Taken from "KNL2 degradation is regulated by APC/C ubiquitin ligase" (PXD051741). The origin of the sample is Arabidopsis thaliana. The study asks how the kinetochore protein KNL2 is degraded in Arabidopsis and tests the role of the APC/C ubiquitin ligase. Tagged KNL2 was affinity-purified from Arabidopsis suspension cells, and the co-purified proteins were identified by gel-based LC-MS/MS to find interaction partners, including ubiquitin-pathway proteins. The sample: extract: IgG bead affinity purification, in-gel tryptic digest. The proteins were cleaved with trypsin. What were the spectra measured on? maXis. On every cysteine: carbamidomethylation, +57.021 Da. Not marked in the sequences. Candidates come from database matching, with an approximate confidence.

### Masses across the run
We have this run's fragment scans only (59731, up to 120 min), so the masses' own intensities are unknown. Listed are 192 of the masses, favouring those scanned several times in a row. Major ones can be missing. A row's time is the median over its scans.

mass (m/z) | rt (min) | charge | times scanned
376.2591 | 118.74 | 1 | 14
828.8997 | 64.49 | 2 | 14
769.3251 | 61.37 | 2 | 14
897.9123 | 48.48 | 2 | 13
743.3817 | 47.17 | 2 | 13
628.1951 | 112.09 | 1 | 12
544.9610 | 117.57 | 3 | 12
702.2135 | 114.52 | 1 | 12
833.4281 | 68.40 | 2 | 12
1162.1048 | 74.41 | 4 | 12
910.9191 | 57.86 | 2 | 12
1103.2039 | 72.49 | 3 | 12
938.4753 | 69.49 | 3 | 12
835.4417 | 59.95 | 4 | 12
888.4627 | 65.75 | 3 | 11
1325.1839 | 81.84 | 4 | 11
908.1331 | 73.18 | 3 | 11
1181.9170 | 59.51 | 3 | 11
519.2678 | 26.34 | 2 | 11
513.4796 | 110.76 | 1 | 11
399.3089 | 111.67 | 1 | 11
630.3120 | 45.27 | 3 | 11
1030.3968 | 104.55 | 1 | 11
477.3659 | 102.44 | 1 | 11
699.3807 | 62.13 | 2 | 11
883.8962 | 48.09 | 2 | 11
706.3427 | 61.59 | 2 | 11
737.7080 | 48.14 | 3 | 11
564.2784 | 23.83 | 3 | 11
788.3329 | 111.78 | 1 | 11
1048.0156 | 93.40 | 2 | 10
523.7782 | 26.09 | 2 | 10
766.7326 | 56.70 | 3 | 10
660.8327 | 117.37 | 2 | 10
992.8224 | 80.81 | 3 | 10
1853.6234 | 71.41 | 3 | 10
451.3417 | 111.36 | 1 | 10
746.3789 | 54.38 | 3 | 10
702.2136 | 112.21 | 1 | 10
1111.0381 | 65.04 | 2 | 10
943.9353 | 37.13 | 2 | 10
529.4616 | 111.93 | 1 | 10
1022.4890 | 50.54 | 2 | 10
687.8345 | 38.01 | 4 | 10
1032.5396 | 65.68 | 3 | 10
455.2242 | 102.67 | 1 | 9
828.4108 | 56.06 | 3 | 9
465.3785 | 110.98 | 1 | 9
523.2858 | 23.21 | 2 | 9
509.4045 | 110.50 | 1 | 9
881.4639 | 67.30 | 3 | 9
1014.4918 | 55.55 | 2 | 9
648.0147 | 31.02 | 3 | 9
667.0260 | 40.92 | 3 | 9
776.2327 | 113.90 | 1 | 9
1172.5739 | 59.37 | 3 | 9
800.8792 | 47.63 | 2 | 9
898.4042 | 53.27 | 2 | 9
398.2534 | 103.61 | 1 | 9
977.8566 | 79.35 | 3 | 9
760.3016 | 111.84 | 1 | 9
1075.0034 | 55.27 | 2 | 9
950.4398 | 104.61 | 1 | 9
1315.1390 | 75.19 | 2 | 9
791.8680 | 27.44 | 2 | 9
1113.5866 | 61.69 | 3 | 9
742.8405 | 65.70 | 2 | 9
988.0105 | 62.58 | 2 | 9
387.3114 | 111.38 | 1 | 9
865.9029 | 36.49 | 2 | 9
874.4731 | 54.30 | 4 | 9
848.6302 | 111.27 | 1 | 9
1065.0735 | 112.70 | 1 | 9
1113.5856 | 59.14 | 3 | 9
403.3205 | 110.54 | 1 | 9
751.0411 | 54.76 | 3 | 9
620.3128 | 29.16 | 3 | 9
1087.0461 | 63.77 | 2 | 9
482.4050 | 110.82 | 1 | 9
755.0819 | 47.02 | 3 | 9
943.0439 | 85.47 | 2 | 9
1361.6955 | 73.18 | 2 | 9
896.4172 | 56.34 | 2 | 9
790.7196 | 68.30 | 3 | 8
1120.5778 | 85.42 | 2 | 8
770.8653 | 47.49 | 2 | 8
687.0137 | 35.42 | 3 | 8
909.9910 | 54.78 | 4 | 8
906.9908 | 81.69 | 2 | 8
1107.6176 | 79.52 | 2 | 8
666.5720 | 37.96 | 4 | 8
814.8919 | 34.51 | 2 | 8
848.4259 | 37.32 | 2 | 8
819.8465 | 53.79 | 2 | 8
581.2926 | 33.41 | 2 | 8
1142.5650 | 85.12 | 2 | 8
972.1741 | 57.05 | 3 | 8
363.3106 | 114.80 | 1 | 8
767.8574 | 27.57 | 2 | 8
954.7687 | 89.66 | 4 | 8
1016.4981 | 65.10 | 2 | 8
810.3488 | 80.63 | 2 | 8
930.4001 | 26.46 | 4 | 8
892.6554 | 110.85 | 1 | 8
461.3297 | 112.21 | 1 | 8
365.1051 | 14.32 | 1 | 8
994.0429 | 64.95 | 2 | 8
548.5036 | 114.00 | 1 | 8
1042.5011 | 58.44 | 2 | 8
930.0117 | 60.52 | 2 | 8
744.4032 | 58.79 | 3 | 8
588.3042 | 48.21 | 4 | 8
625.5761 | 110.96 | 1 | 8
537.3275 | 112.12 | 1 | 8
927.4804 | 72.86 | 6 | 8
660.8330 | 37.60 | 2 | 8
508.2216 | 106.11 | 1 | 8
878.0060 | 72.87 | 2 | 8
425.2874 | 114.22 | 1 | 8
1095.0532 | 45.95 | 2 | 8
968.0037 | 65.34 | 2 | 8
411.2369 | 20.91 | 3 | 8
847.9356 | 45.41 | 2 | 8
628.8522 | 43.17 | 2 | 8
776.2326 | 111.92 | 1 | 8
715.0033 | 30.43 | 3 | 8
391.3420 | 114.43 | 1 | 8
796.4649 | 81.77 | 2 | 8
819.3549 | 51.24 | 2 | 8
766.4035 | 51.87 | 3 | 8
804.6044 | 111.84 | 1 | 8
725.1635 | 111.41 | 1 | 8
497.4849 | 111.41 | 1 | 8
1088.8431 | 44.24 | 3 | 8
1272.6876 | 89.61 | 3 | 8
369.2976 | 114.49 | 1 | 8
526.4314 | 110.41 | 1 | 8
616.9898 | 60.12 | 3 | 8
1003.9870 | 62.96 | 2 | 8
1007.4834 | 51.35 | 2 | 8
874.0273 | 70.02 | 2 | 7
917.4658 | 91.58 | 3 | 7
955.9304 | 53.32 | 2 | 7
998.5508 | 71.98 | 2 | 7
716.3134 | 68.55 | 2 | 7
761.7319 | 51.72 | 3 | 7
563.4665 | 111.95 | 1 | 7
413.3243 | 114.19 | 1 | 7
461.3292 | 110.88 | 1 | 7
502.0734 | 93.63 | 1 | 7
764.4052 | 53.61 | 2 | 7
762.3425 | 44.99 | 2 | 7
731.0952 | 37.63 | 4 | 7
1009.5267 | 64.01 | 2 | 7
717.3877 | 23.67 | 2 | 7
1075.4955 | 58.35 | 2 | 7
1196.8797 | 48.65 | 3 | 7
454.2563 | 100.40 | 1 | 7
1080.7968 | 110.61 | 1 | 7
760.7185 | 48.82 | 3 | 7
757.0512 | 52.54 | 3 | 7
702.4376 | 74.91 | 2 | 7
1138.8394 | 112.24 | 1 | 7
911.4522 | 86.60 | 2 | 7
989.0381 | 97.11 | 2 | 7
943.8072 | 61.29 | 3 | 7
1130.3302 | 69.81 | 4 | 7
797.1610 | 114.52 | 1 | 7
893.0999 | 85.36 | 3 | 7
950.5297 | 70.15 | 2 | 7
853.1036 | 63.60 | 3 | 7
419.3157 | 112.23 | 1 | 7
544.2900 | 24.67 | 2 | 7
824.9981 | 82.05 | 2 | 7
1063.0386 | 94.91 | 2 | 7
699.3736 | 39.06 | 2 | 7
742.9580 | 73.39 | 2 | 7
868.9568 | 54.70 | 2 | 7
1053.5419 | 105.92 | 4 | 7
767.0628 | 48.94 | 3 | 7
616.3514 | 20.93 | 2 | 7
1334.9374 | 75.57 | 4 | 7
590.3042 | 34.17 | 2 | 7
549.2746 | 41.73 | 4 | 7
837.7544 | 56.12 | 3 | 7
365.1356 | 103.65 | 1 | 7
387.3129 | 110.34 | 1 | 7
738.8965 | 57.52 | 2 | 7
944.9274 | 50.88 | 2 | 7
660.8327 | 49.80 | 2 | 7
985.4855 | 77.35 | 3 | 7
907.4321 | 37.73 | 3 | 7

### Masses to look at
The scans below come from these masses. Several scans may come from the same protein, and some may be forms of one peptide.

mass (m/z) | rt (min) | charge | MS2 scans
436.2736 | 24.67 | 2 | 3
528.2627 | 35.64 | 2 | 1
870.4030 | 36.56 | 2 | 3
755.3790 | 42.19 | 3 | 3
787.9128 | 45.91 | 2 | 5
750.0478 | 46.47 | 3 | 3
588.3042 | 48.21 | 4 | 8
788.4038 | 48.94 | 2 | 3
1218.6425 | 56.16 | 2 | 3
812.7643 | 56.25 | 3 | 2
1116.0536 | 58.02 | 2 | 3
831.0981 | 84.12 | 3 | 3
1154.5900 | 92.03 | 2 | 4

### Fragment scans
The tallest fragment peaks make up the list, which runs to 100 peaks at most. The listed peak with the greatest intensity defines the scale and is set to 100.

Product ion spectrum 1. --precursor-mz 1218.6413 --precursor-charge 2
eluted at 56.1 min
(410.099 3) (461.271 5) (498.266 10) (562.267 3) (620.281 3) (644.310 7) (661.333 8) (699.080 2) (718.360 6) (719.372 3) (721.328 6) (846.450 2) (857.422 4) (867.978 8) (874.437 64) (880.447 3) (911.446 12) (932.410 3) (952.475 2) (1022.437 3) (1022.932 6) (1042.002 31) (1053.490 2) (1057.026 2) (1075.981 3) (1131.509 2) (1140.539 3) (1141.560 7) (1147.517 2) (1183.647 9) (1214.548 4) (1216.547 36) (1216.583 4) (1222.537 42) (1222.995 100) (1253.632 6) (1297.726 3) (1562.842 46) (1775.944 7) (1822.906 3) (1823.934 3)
Proposed peptides:
1. AAVNAAYGGVPVIITSGYAAENISK: 90%
Fragment annotation: 461.271 is y4 | 952.475 is y9 | 1140.539 is y11 | 1253.632 is y12 | 1562.842 is y15 | 498.266 is b6 | 661.333 is b7 | 718.360 is b8 | 874.437 is b10 | 1183.647 is b13 | 1775.944 is b19 | 644.310 is b7-NH3 | 857.422 is b10-NH3 | 846.450 is a10

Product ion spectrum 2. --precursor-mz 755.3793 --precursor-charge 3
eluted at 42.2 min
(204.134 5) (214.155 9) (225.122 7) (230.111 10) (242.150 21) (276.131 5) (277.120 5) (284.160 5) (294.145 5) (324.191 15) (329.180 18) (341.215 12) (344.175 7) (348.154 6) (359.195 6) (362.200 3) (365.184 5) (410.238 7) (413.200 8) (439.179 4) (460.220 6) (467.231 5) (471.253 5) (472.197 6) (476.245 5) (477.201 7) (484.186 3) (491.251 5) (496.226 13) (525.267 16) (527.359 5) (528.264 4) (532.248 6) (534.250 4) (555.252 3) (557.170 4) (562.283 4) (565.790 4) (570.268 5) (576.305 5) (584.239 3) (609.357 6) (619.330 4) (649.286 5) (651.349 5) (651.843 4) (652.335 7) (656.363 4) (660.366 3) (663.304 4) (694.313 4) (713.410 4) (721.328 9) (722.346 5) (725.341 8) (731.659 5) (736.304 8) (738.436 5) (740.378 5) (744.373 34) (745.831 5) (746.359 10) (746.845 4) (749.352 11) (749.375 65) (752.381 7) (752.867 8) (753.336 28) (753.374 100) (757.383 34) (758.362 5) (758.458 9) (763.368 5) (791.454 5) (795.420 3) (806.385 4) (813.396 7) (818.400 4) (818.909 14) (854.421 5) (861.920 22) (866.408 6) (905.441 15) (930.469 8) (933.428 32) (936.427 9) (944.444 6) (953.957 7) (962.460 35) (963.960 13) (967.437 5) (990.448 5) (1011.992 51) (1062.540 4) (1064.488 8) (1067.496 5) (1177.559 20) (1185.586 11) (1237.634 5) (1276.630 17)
Proposed peptides:
1. QLVNSSFADLQKPQM[Oxidation]ELDGK: 90%
Fragment annotation: 204.134 is y2 | 933.428 is y8 | 651.843 is y11^2 | 818.400 is y14^2 | 861.920 is y15^2 | 905.441 is y16^2 | 1011.992 is y18^2 | 242.150 is b2 | 341.215 is b3 | 962.460 is b9 | 953.957 is y17-NH3^2 | 225.122 is b2-NH3 | 324.191 is b3-NH3 | 525.267 is b5-NH3 | 944.444 is b9-H2O | 1185.586 is b11-H2O | 214.155 is a2 | 749.375 is precursor-H2O^3

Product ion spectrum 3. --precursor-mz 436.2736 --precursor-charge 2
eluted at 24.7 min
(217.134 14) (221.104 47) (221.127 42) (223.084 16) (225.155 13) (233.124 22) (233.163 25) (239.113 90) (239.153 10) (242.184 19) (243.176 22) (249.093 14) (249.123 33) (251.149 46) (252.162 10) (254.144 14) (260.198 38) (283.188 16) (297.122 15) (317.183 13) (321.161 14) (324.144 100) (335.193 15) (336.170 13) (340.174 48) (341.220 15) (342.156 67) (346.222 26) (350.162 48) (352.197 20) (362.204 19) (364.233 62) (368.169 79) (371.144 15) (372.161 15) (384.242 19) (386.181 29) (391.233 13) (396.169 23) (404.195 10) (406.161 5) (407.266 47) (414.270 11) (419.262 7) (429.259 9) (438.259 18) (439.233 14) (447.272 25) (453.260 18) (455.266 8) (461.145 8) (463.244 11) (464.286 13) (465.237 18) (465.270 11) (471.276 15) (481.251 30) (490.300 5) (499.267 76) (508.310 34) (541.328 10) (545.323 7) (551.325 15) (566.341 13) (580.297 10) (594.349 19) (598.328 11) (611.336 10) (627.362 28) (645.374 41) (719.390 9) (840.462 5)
Proposed peptides:
1. LIHTFIK: 85%
2. other: 15%
Fragment annotation: 260.198 is y2 | 407.266 is y3 | 508.310 is y4 | 645.374 is y5 | 364.233 is b3 | 242.184 is y2-H2O | 490.300 is y4-H2O | 627.362 is y5-H2O | 346.222 is b3-H2O | 447.272 is b4-H2O

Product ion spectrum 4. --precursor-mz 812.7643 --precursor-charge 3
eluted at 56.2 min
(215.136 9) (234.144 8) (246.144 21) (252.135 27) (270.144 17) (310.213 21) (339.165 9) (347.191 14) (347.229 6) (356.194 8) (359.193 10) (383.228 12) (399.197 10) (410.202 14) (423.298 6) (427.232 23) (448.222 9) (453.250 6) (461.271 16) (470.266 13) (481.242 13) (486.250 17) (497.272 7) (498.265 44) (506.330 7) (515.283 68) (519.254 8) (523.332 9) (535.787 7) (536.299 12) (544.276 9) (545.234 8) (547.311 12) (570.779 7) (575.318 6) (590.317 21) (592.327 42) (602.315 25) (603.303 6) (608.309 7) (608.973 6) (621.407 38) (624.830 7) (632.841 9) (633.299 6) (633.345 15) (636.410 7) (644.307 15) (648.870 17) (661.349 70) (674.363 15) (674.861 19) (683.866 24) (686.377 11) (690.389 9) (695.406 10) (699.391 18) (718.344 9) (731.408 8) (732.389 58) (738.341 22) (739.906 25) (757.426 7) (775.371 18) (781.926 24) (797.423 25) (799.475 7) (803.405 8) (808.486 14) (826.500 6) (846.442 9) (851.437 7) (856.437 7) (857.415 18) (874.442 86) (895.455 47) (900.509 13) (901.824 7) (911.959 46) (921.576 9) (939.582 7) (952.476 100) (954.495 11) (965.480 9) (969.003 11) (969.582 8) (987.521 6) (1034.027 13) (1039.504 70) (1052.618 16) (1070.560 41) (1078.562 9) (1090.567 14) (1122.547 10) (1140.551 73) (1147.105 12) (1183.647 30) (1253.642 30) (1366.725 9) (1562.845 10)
Same neutral mass as scan 1, at another charge and at about the same time. The peaks in common include that scan's b8, b10, b13, y4, y9, y11, y12 and y15.
Proposed peptides:
1. AAVNAAYGGVPVIITSGYAAENISK: 99%
Fragment annotation: 234.144 is y2 | 347.229 is y3 | 461.271 is y4 | 590.317 is y5 | 661.349 is y6 | 732.389 is y7 | 895.455 is y8 | 952.476 is y9 | 1039.504 is y10 | 1140.551 is y11 | 570.779 is y11^2 | 1253.642 is y12 | 1366.725 is y13 | 683.866 is y13^2 | 1562.845 is y15 | 781.926 is y15^2 | 356.194 is b4 | 427.232 is b5 | 498.265 is b6 | 718.344 is b8 | 775.371 is b9 | 874.442 is b10 | 1070.560 is b12 | 1183.647 is b13 | 1122.547 is y11-H2O | 674.861 is y13-H2O^2 | 339.165 is b4-NH3 | 410.202 is b5-NH3 | 481.242 is b6-NH3 | 644.307 is b7-NH3 | 856.437 is b10-H2O | 857.415 is b10-NH3 | 846.442 is a10 | 310.213 is internal-PVI | 359.193 is internal-ITSG | 423.298 is internal-PVII

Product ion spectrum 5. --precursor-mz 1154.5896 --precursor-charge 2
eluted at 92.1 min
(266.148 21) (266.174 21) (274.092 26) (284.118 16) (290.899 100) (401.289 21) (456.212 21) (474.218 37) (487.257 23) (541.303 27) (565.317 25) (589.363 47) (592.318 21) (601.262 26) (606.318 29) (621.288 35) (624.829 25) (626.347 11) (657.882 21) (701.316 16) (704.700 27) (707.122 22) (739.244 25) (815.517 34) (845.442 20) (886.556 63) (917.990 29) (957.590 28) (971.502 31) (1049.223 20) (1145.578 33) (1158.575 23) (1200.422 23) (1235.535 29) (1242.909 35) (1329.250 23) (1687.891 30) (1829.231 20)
Proposed peptides:
1. DSTGIFWDNDSLAALLSLELK: 90%
Fragment annotation: 589.363 is y5 | 815.517 is y7 | 886.556 is y8 | 957.590 is y9 | 1687.891 is y15 | 917.990 is y16^2 | 474.218 is b5 | 621.288 is b6 | 456.212 is b5-H2O | 1145.578 is precursor-H2O^2

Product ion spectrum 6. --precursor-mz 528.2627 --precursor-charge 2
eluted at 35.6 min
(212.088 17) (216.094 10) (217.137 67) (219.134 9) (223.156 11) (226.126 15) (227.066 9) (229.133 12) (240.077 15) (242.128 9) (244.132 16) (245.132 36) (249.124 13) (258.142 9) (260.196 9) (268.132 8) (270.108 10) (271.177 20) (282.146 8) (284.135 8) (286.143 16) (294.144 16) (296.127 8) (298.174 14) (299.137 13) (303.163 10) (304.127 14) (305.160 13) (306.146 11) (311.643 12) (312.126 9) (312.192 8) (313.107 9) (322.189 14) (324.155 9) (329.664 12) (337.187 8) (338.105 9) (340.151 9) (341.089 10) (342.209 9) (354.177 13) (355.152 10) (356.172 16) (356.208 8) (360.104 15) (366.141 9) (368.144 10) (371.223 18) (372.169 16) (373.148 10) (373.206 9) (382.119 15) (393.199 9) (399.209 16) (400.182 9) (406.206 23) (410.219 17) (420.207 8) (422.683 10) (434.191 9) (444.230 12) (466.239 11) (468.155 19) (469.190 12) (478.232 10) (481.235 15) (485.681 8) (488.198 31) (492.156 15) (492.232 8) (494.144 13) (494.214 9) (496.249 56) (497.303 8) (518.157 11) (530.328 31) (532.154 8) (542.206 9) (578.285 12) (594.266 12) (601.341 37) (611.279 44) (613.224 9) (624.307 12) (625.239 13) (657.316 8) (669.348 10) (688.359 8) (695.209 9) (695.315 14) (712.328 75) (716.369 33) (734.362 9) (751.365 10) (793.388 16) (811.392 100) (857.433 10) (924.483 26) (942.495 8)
Proposed peptides:
1. MLVTDSSFR: 99%
Fragment annotation: 322.189 is y2 | 496.249 is y4 | 611.279 is y5 | 306.146 is y5^2 | 712.328 is y6 | 811.392 is y7 | 406.206 is y7^2 | 924.483 is y8 | 245.132 is b2 | 305.160 is y2-NH3 | 478.232 is y4-H2O | 793.388 is y7-H2O | 217.137 is a2

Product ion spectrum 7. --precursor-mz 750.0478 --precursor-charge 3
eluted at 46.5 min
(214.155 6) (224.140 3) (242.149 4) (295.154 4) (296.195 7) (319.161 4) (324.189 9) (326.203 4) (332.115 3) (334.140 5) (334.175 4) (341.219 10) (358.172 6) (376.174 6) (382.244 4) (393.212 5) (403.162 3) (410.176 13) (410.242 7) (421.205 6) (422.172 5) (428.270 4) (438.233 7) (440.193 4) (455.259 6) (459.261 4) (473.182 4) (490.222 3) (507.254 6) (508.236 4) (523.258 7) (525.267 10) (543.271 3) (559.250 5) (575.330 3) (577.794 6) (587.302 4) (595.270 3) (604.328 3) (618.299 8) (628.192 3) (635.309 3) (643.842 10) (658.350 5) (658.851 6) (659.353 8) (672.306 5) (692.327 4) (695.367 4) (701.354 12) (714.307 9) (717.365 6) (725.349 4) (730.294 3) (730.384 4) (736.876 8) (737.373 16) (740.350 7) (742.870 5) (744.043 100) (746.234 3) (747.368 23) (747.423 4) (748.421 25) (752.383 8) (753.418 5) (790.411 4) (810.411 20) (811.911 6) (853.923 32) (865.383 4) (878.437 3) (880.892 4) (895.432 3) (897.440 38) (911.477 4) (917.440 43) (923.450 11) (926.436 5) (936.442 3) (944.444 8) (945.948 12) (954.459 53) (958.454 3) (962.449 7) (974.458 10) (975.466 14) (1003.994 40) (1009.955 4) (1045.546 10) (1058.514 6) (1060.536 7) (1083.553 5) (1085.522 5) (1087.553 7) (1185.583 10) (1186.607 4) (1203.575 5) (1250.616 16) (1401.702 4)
Compared with scan 2, the neutral mass is about 15.99 Da lighter. Recurring here: that scan's b2, b3 and b9. Moved by the same mass, divided by the ion's charge: scan 2's y8 to 917.440, y11^2 to 643.842, y14^2 to 810.411, y15^2 to 853.923, y16^2 to 897.440.
Proposed peptides:
1. QLVNSSFADLQKPQMELDGK: 99%
Fragment annotation: 319.161 is y3 | 692.327 is y6 | 917.440 is y8 | 587.302 is y10^2 | 643.842 is y11^2 | 1401.702 is y12 | 701.354 is y12^2 | 736.876 is y13^2 | 810.411 is y14^2 | 853.923 is y15^2 | 897.440 is y16^2 | 954.459 is y17^2 | 1003.994 is y18^2 | 1060.536 is y19^2 | 242.149 is b2 | 341.219 is b3 | 455.259 is b4 | 962.449 is b9 | 543.271 is y5-H2O | 945.948 is y17-NH3^2 | 224.140 is b2-H2O | 324.189 is b3-NH3 | 438.233 is b4-NH3 | 525.267 is b5-NH3 | 944.444 is b9-H2O | 1058.514 is b10-NH3 | 1185.583 is b11-H2O | 214.155 is a2 | 744.043 is precursor-H2O^3 | 334.140 is internal-FAD | 714.307 is internal-PQMELD

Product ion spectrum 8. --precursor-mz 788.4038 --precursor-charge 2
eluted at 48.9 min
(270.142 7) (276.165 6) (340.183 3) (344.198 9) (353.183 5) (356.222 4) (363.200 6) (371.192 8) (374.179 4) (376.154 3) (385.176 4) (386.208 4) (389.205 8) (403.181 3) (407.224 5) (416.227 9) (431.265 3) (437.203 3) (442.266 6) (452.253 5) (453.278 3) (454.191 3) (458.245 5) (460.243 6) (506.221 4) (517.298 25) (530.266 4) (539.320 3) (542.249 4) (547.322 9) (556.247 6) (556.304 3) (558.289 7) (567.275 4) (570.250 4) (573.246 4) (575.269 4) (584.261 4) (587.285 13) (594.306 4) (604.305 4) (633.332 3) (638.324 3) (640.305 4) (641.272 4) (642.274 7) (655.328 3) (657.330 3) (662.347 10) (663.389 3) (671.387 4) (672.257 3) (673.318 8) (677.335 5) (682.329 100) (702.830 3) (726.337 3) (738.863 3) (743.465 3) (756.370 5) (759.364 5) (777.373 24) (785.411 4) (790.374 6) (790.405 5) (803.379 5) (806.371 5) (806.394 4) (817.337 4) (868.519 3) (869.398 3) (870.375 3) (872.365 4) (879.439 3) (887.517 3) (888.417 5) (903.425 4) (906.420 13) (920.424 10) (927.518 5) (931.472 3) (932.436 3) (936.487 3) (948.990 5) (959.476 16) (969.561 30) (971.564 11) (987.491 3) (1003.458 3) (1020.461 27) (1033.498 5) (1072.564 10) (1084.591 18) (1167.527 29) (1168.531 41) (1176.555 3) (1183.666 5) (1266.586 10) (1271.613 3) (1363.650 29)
Proposed peptides:
1. VIPVFNEN[Deamidated]DAISTR: 99%
Fragment annotation: 276.165 is y2 | 363.200 is y3 | 547.322 is y5 | 662.347 is y6 | 777.373 is y7 | 906.420 is y8 | 1020.461 is y9 | 1167.527 is y10 | 584.261 is y10^2 | 1266.586 is y11 | 1363.650 is y12 | 682.329 is y12^2 | 738.863 is y13^2 | 759.364 is y7-H2O | 888.417 is y8-H2O | 575.269 is y10-H2O^2 | 673.318 is y12-H2O^2 | 344.198 is internal-PVF | 587.285 is internal-PVFNE | 1168.531 is y10 isotope

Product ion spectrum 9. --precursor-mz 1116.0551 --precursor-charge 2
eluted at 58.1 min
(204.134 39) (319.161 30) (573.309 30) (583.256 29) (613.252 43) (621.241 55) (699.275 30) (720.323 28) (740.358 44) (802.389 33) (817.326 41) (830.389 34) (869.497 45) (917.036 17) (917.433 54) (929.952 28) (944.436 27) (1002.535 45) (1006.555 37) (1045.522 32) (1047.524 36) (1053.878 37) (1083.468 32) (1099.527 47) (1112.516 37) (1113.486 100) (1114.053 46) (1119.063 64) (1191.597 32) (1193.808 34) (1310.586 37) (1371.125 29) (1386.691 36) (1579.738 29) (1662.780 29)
Proposed peptides:
1. [Gln->pyro-Glu]-QLVNSSFADLQKPQMELDGK: 90%
Fragment annotation: 204.134 is y2 | 319.161 is y3 | 917.433 is y8 | 1045.522 is y9 | 830.389 is b8 | 802.389 is y7-H2O

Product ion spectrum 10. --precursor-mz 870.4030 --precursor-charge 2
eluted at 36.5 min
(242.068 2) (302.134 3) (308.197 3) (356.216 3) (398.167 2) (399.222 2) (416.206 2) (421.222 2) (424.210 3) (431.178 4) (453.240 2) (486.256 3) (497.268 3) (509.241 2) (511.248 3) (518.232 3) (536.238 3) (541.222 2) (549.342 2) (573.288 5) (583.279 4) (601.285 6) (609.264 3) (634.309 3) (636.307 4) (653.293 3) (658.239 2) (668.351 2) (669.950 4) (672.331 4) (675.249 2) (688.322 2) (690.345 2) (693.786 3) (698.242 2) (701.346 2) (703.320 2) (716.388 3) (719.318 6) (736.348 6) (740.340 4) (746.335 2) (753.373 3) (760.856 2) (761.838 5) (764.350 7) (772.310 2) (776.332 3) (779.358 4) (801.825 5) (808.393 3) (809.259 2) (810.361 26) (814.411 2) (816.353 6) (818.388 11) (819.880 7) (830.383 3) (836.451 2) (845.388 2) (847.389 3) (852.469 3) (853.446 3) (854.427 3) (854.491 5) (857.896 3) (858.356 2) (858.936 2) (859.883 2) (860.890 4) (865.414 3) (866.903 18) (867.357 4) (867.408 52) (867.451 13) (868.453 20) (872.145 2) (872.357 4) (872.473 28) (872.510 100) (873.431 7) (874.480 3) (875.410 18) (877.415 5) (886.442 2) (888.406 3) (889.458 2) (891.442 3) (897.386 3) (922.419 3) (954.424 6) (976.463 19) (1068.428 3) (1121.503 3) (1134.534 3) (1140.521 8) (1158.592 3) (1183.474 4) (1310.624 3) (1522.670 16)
Proposed peptides:
1. SDVEGLYTGPPSDSTSK: 90%
Fragment annotation: 818.388 is y8 | 875.410 is y9 | 976.463 is y10 | 302.134 is b3 | 431.178 is b4 | 601.285 is b6 | 764.350 is b7 | 922.419 is b9 | 703.320 is y7-H2O | 1121.503 is y11-H2O | 760.856 is y15-NH3^2 | 583.279 is b6-H2O | 746.335 is b7-H2O | 847.389 is b8-H2O | 573.288 is a6

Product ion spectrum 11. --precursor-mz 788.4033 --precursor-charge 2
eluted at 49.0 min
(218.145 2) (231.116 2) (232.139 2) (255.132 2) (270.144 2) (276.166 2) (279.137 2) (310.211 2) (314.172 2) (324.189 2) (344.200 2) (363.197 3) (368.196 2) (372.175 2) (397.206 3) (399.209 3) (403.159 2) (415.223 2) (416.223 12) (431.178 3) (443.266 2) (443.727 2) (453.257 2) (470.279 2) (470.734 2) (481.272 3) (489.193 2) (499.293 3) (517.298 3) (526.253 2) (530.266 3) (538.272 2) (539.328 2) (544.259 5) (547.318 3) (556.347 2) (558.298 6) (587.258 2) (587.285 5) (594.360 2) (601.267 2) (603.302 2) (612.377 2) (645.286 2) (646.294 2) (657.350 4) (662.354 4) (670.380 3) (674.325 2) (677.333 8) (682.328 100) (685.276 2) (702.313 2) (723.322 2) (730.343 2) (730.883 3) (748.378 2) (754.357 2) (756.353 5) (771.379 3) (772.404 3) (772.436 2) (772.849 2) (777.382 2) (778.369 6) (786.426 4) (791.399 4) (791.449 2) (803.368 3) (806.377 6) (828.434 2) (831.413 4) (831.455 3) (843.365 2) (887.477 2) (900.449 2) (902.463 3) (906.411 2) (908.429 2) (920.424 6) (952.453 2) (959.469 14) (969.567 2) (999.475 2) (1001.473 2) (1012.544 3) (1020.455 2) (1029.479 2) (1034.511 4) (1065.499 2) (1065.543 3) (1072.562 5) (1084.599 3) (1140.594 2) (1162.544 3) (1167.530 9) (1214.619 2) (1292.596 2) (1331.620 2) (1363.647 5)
The same precursor as scan 8 and at about the same time. The peaks in common include that scan's y2, y3, y5, y8, y9, y10, y12 and y12^2.
Proposed peptides:
1. VIPVFNEN[Deamidated]DAISTR: 95%
Fragment annotation: 276.166 is y2 | 363.197 is y3 | 547.318 is y5 | 906.411 is y8 | 1020.455 is y9 | 1167.530 is y10 | 1363.647 is y12 | 682.328 is y12^2 | 310.211 is b3 | 556.347 is b5 | 670.380 is b6 | 1029.479 is b9

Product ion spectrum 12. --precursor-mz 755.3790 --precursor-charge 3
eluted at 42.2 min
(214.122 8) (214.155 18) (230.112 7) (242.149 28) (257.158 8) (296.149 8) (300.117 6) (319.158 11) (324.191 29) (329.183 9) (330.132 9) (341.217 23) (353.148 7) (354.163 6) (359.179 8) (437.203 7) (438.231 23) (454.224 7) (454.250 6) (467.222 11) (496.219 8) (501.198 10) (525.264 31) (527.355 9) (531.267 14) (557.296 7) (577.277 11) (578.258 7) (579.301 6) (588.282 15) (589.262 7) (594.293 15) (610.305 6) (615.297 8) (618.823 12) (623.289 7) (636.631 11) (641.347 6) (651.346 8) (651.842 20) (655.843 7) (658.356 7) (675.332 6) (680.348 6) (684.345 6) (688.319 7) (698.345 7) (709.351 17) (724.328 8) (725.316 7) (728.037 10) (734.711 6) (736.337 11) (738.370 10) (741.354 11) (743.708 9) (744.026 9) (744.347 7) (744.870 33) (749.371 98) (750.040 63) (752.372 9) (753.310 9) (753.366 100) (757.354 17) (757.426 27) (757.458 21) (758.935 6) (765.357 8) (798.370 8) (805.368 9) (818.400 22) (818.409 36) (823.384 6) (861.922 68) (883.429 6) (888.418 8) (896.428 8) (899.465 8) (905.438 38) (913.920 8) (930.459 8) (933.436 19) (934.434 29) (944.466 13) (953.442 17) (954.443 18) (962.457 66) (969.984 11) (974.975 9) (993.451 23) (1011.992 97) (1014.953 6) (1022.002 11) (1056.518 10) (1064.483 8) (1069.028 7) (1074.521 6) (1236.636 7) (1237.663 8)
The same precursor as scan 2 and at about the same time. Shared peaks include that scan's b3, b9, y8, y11^2, y14^2, y15^2, y16^2 and y18^2.
Proposed peptides:
1. QLVNSSFADLQKPQM[Oxidation]ELDGK: 99%
Fragment annotation: 319.158 is y3 | 933.436 is y8 | 467.222 is y8^2 | 531.267 is y9^2 | 651.842 is y11^2 | 709.351 is y12^2 | 744.870 is y13^2 | 818.409 is y14^2 | 861.922 is y15^2 | 905.438 is y16^2 | 1011.992 is y18^2 | 242.149 is b2 | 341.217 is b3 | 962.457 is b9 | 896.428 is y16-H2O^2 | 953.442 is y17-H2O^2 | 324.191 is b3-NH3 | 438.231 is b4-NH3 | 525.264 is b5-NH3 | 1022.002 is b18-H2O^2 | 214.155 is a2 | 749.371 is precursor-H2O^3

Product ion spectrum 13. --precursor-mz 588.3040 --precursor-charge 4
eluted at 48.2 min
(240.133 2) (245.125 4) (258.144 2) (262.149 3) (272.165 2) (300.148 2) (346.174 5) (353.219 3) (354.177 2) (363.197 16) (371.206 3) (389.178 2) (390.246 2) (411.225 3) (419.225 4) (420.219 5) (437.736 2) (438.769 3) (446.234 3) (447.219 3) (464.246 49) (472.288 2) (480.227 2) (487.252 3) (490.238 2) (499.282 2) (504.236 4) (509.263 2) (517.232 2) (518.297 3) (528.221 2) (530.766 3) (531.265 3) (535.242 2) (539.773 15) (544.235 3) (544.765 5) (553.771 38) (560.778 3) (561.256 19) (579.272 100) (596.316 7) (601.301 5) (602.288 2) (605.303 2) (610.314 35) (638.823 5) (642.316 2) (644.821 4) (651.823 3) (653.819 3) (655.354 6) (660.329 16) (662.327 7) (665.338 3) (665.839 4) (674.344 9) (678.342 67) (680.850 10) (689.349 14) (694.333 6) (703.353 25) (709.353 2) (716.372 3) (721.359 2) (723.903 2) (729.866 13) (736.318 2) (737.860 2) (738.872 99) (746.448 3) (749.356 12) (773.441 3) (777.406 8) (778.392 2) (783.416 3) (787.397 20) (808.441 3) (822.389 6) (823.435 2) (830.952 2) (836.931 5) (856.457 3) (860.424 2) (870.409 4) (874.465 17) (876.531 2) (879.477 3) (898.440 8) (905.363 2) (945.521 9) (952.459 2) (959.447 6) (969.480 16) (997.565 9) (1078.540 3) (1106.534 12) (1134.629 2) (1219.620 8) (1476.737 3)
Proposed peptides:
1. VGTLFHQDAHLWAPVVDTTSR: 99%
Fragment annotation: 262.149 is y2 | 363.197 is y3 | 464.246 is y4 | 579.272 is y5 | 678.342 is y6 | 777.406 is y7 | 874.465 is y8 | 437.736 is y8^2 | 258.144 is b3 | 518.297 is b5 | 655.354 is b6 | 783.416 is b7 | 898.440 is b8 | 969.480 is b9 | 1106.534 is b10 | 553.771 is b10^2 | 1219.620 is b11 | 610.314 is b11^2 | 703.353 is b12^2 | 1476.737 is b13 | 738.872 is b13^2 | 787.397 is b14^2 | 836.931 is b15^2 | 245.125 is y2-NH3 | 346.174 is y3-NH3 | 446.234 is y4-H2O | 447.219 is y4-NH3 | 561.256 is y5-H2O | 660.329 is y6-H2O | 856.457 is y8-H2O | 240.133 is b3-H2O | 353.219 is b4-H2O | 952.459 is b9-NH3 | 544.765 is b10-H2O^2 | 729.866 is b13-H2O^2 | 778.392 is b14-H2O^2 | 1078.540 is a10 | 371.206 is internal-LWA | 411.225 is internal-PVVD | 419.225 is internal-GTLF | 528.221 is internal-FHQD

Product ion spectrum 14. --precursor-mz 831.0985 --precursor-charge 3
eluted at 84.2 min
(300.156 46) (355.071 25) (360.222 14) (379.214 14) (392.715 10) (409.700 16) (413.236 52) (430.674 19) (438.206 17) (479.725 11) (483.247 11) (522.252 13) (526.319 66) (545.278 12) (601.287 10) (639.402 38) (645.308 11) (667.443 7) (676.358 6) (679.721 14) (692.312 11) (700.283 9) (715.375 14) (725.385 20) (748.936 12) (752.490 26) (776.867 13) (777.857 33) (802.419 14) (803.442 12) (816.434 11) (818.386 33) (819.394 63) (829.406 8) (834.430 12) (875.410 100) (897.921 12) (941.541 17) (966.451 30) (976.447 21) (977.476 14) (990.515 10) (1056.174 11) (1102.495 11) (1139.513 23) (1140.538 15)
Compared with scan 10, this peptide measures about 751.48 Da heavier. Shared peaks include scan 10's y8, y9 and y10.
Proposed peptides:
1. ADLLILLSDVEGLYTGPPSDSTSK: 90%
Fragment annotation: 818.386 is y8 | 409.700 is y8^2 | 875.410 is y9 | 438.206 is y9^2 | 976.447 is y10 | 1139.513 is y11 | 300.156 is b3 | 413.236 is b4 | 526.319 is b5 | 639.402 is b6 | 752.490 is b7 | 479.725 is y10-H2O^2

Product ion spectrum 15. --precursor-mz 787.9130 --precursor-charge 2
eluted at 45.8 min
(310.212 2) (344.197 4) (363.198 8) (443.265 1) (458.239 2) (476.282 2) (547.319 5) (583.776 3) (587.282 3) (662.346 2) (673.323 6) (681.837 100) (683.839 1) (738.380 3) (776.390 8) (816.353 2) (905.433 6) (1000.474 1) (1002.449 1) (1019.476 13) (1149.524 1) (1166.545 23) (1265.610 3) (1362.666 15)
Relative to scan 11, this peptide measures about 0.98 Da lighter. Shared peaks include scan 11's b3, y3 and y5. Moved by the same mass, divided by the ion's charge: that scan's y8 to 905.433, y9 to 1019.476, y10 to 1166.545, y12 to 1362.666, y12^2 to 681.837.
Proposed peptides:
1. VIPVFNENDAISTR: 99%
Fragment annotation: 363.198 is y3 | 476.282 is y4 | 547.319 is y5 | 662.346 is y6 | 776.390 is y7 | 905.433 is y8 | 1019.476 is y9 | 1166.545 is y10 | 583.776 is y10^2 | 1265.610 is y11 | 1362.666 is y12 | 681.837 is y12^2 | 738.380 is y13^2 | 310.212 is b3 | 1002.449 is y9-NH3 | 1149.524 is y10-NH3 | 673.323 is y12-NH3^2 | 344.197 is internal-PVF | 458.239 is internal-PVFN | 587.282 is internal-PVFNE

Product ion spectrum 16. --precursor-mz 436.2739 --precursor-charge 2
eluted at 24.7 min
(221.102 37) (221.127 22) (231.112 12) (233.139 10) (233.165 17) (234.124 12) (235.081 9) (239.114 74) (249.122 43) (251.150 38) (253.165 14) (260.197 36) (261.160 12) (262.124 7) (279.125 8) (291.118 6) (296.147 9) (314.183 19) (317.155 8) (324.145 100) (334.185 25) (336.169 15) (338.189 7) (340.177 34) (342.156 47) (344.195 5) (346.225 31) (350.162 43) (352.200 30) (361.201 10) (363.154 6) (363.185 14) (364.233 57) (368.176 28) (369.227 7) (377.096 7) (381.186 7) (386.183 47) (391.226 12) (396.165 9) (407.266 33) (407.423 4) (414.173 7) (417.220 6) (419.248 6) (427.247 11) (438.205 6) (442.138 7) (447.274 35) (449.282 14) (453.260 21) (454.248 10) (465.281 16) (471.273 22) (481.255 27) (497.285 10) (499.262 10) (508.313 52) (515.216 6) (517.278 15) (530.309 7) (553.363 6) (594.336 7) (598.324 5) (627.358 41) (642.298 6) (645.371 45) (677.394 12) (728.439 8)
Same precursor as scan 3 and at about the same time. Recurring here: that scan's b3, y2, y3, y4 and y5.
Proposed peptides:
1. LIHTFIK: 95%
Fragment annotation: 260.197 is y2 | 407.266 is y3 | 508.313 is y4 | 645.371 is y5 | 364.233 is b3 | 465.281 is b4 | 627.358 is y5-H2O | 314.183 is y5-H2O^2 | 346.225 is b3-H2O | 447.274 is b4-H2O | 594.336 is b5-H2O | 334.185 is internal-IHT-H2O | 352.200 is internal-IHT | 386.183 is internal-HTF | 499.262 is internal-IHTF

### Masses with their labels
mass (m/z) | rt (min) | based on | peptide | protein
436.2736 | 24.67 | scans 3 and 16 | LIHTFIK | P5CSB
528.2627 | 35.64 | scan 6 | MLVTDSSFR | P5CSB
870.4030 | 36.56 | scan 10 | SDVEGLYTGPPSDSTSK | P5CSB
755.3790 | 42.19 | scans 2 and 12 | QLVNSSFADLQKPQM[Oxidation]ELDGK | P5CSB
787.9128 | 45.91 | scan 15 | VIPVFNENDAISTR | P5CSB
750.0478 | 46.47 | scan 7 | QLVNSSFADLQKPQMELDGK | P5CSB
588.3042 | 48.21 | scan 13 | VGTLFHQDAHLWAPVVDTTSR | P5CSB
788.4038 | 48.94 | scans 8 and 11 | VIPVFNEN[Deamidated]DAISTR | P5CSB
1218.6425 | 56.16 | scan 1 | AAVNAAYGGVPVIITSGYAAENISK | P5CSB
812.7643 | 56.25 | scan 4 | AAVNAAYGGVPVIITSGYAAENISK | P5CSB
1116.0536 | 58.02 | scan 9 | [Gln->pyro-Glu]-QLVNSSFADLQKPQMELDGK | P5CSB
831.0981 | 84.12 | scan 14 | ADLLILLSDVEGLYTGPPSDSTSK | P5CSB
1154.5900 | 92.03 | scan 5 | DSTGIFWDNDSLAALLSLELK | P5CSB

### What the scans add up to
- Scans 1, 2, 3, 4, 5, 6, 7, 8, 9, 10, 11, 12, 13, 14, 15 and 16: 9 peptides of Delta-1-pyrroline-5-carboxylate synthase B (P5CSB, P54888). These scans cover residues 74-93, 121-129, 149-162, 168-219, 245-269 and 276-296 of its 726 residues.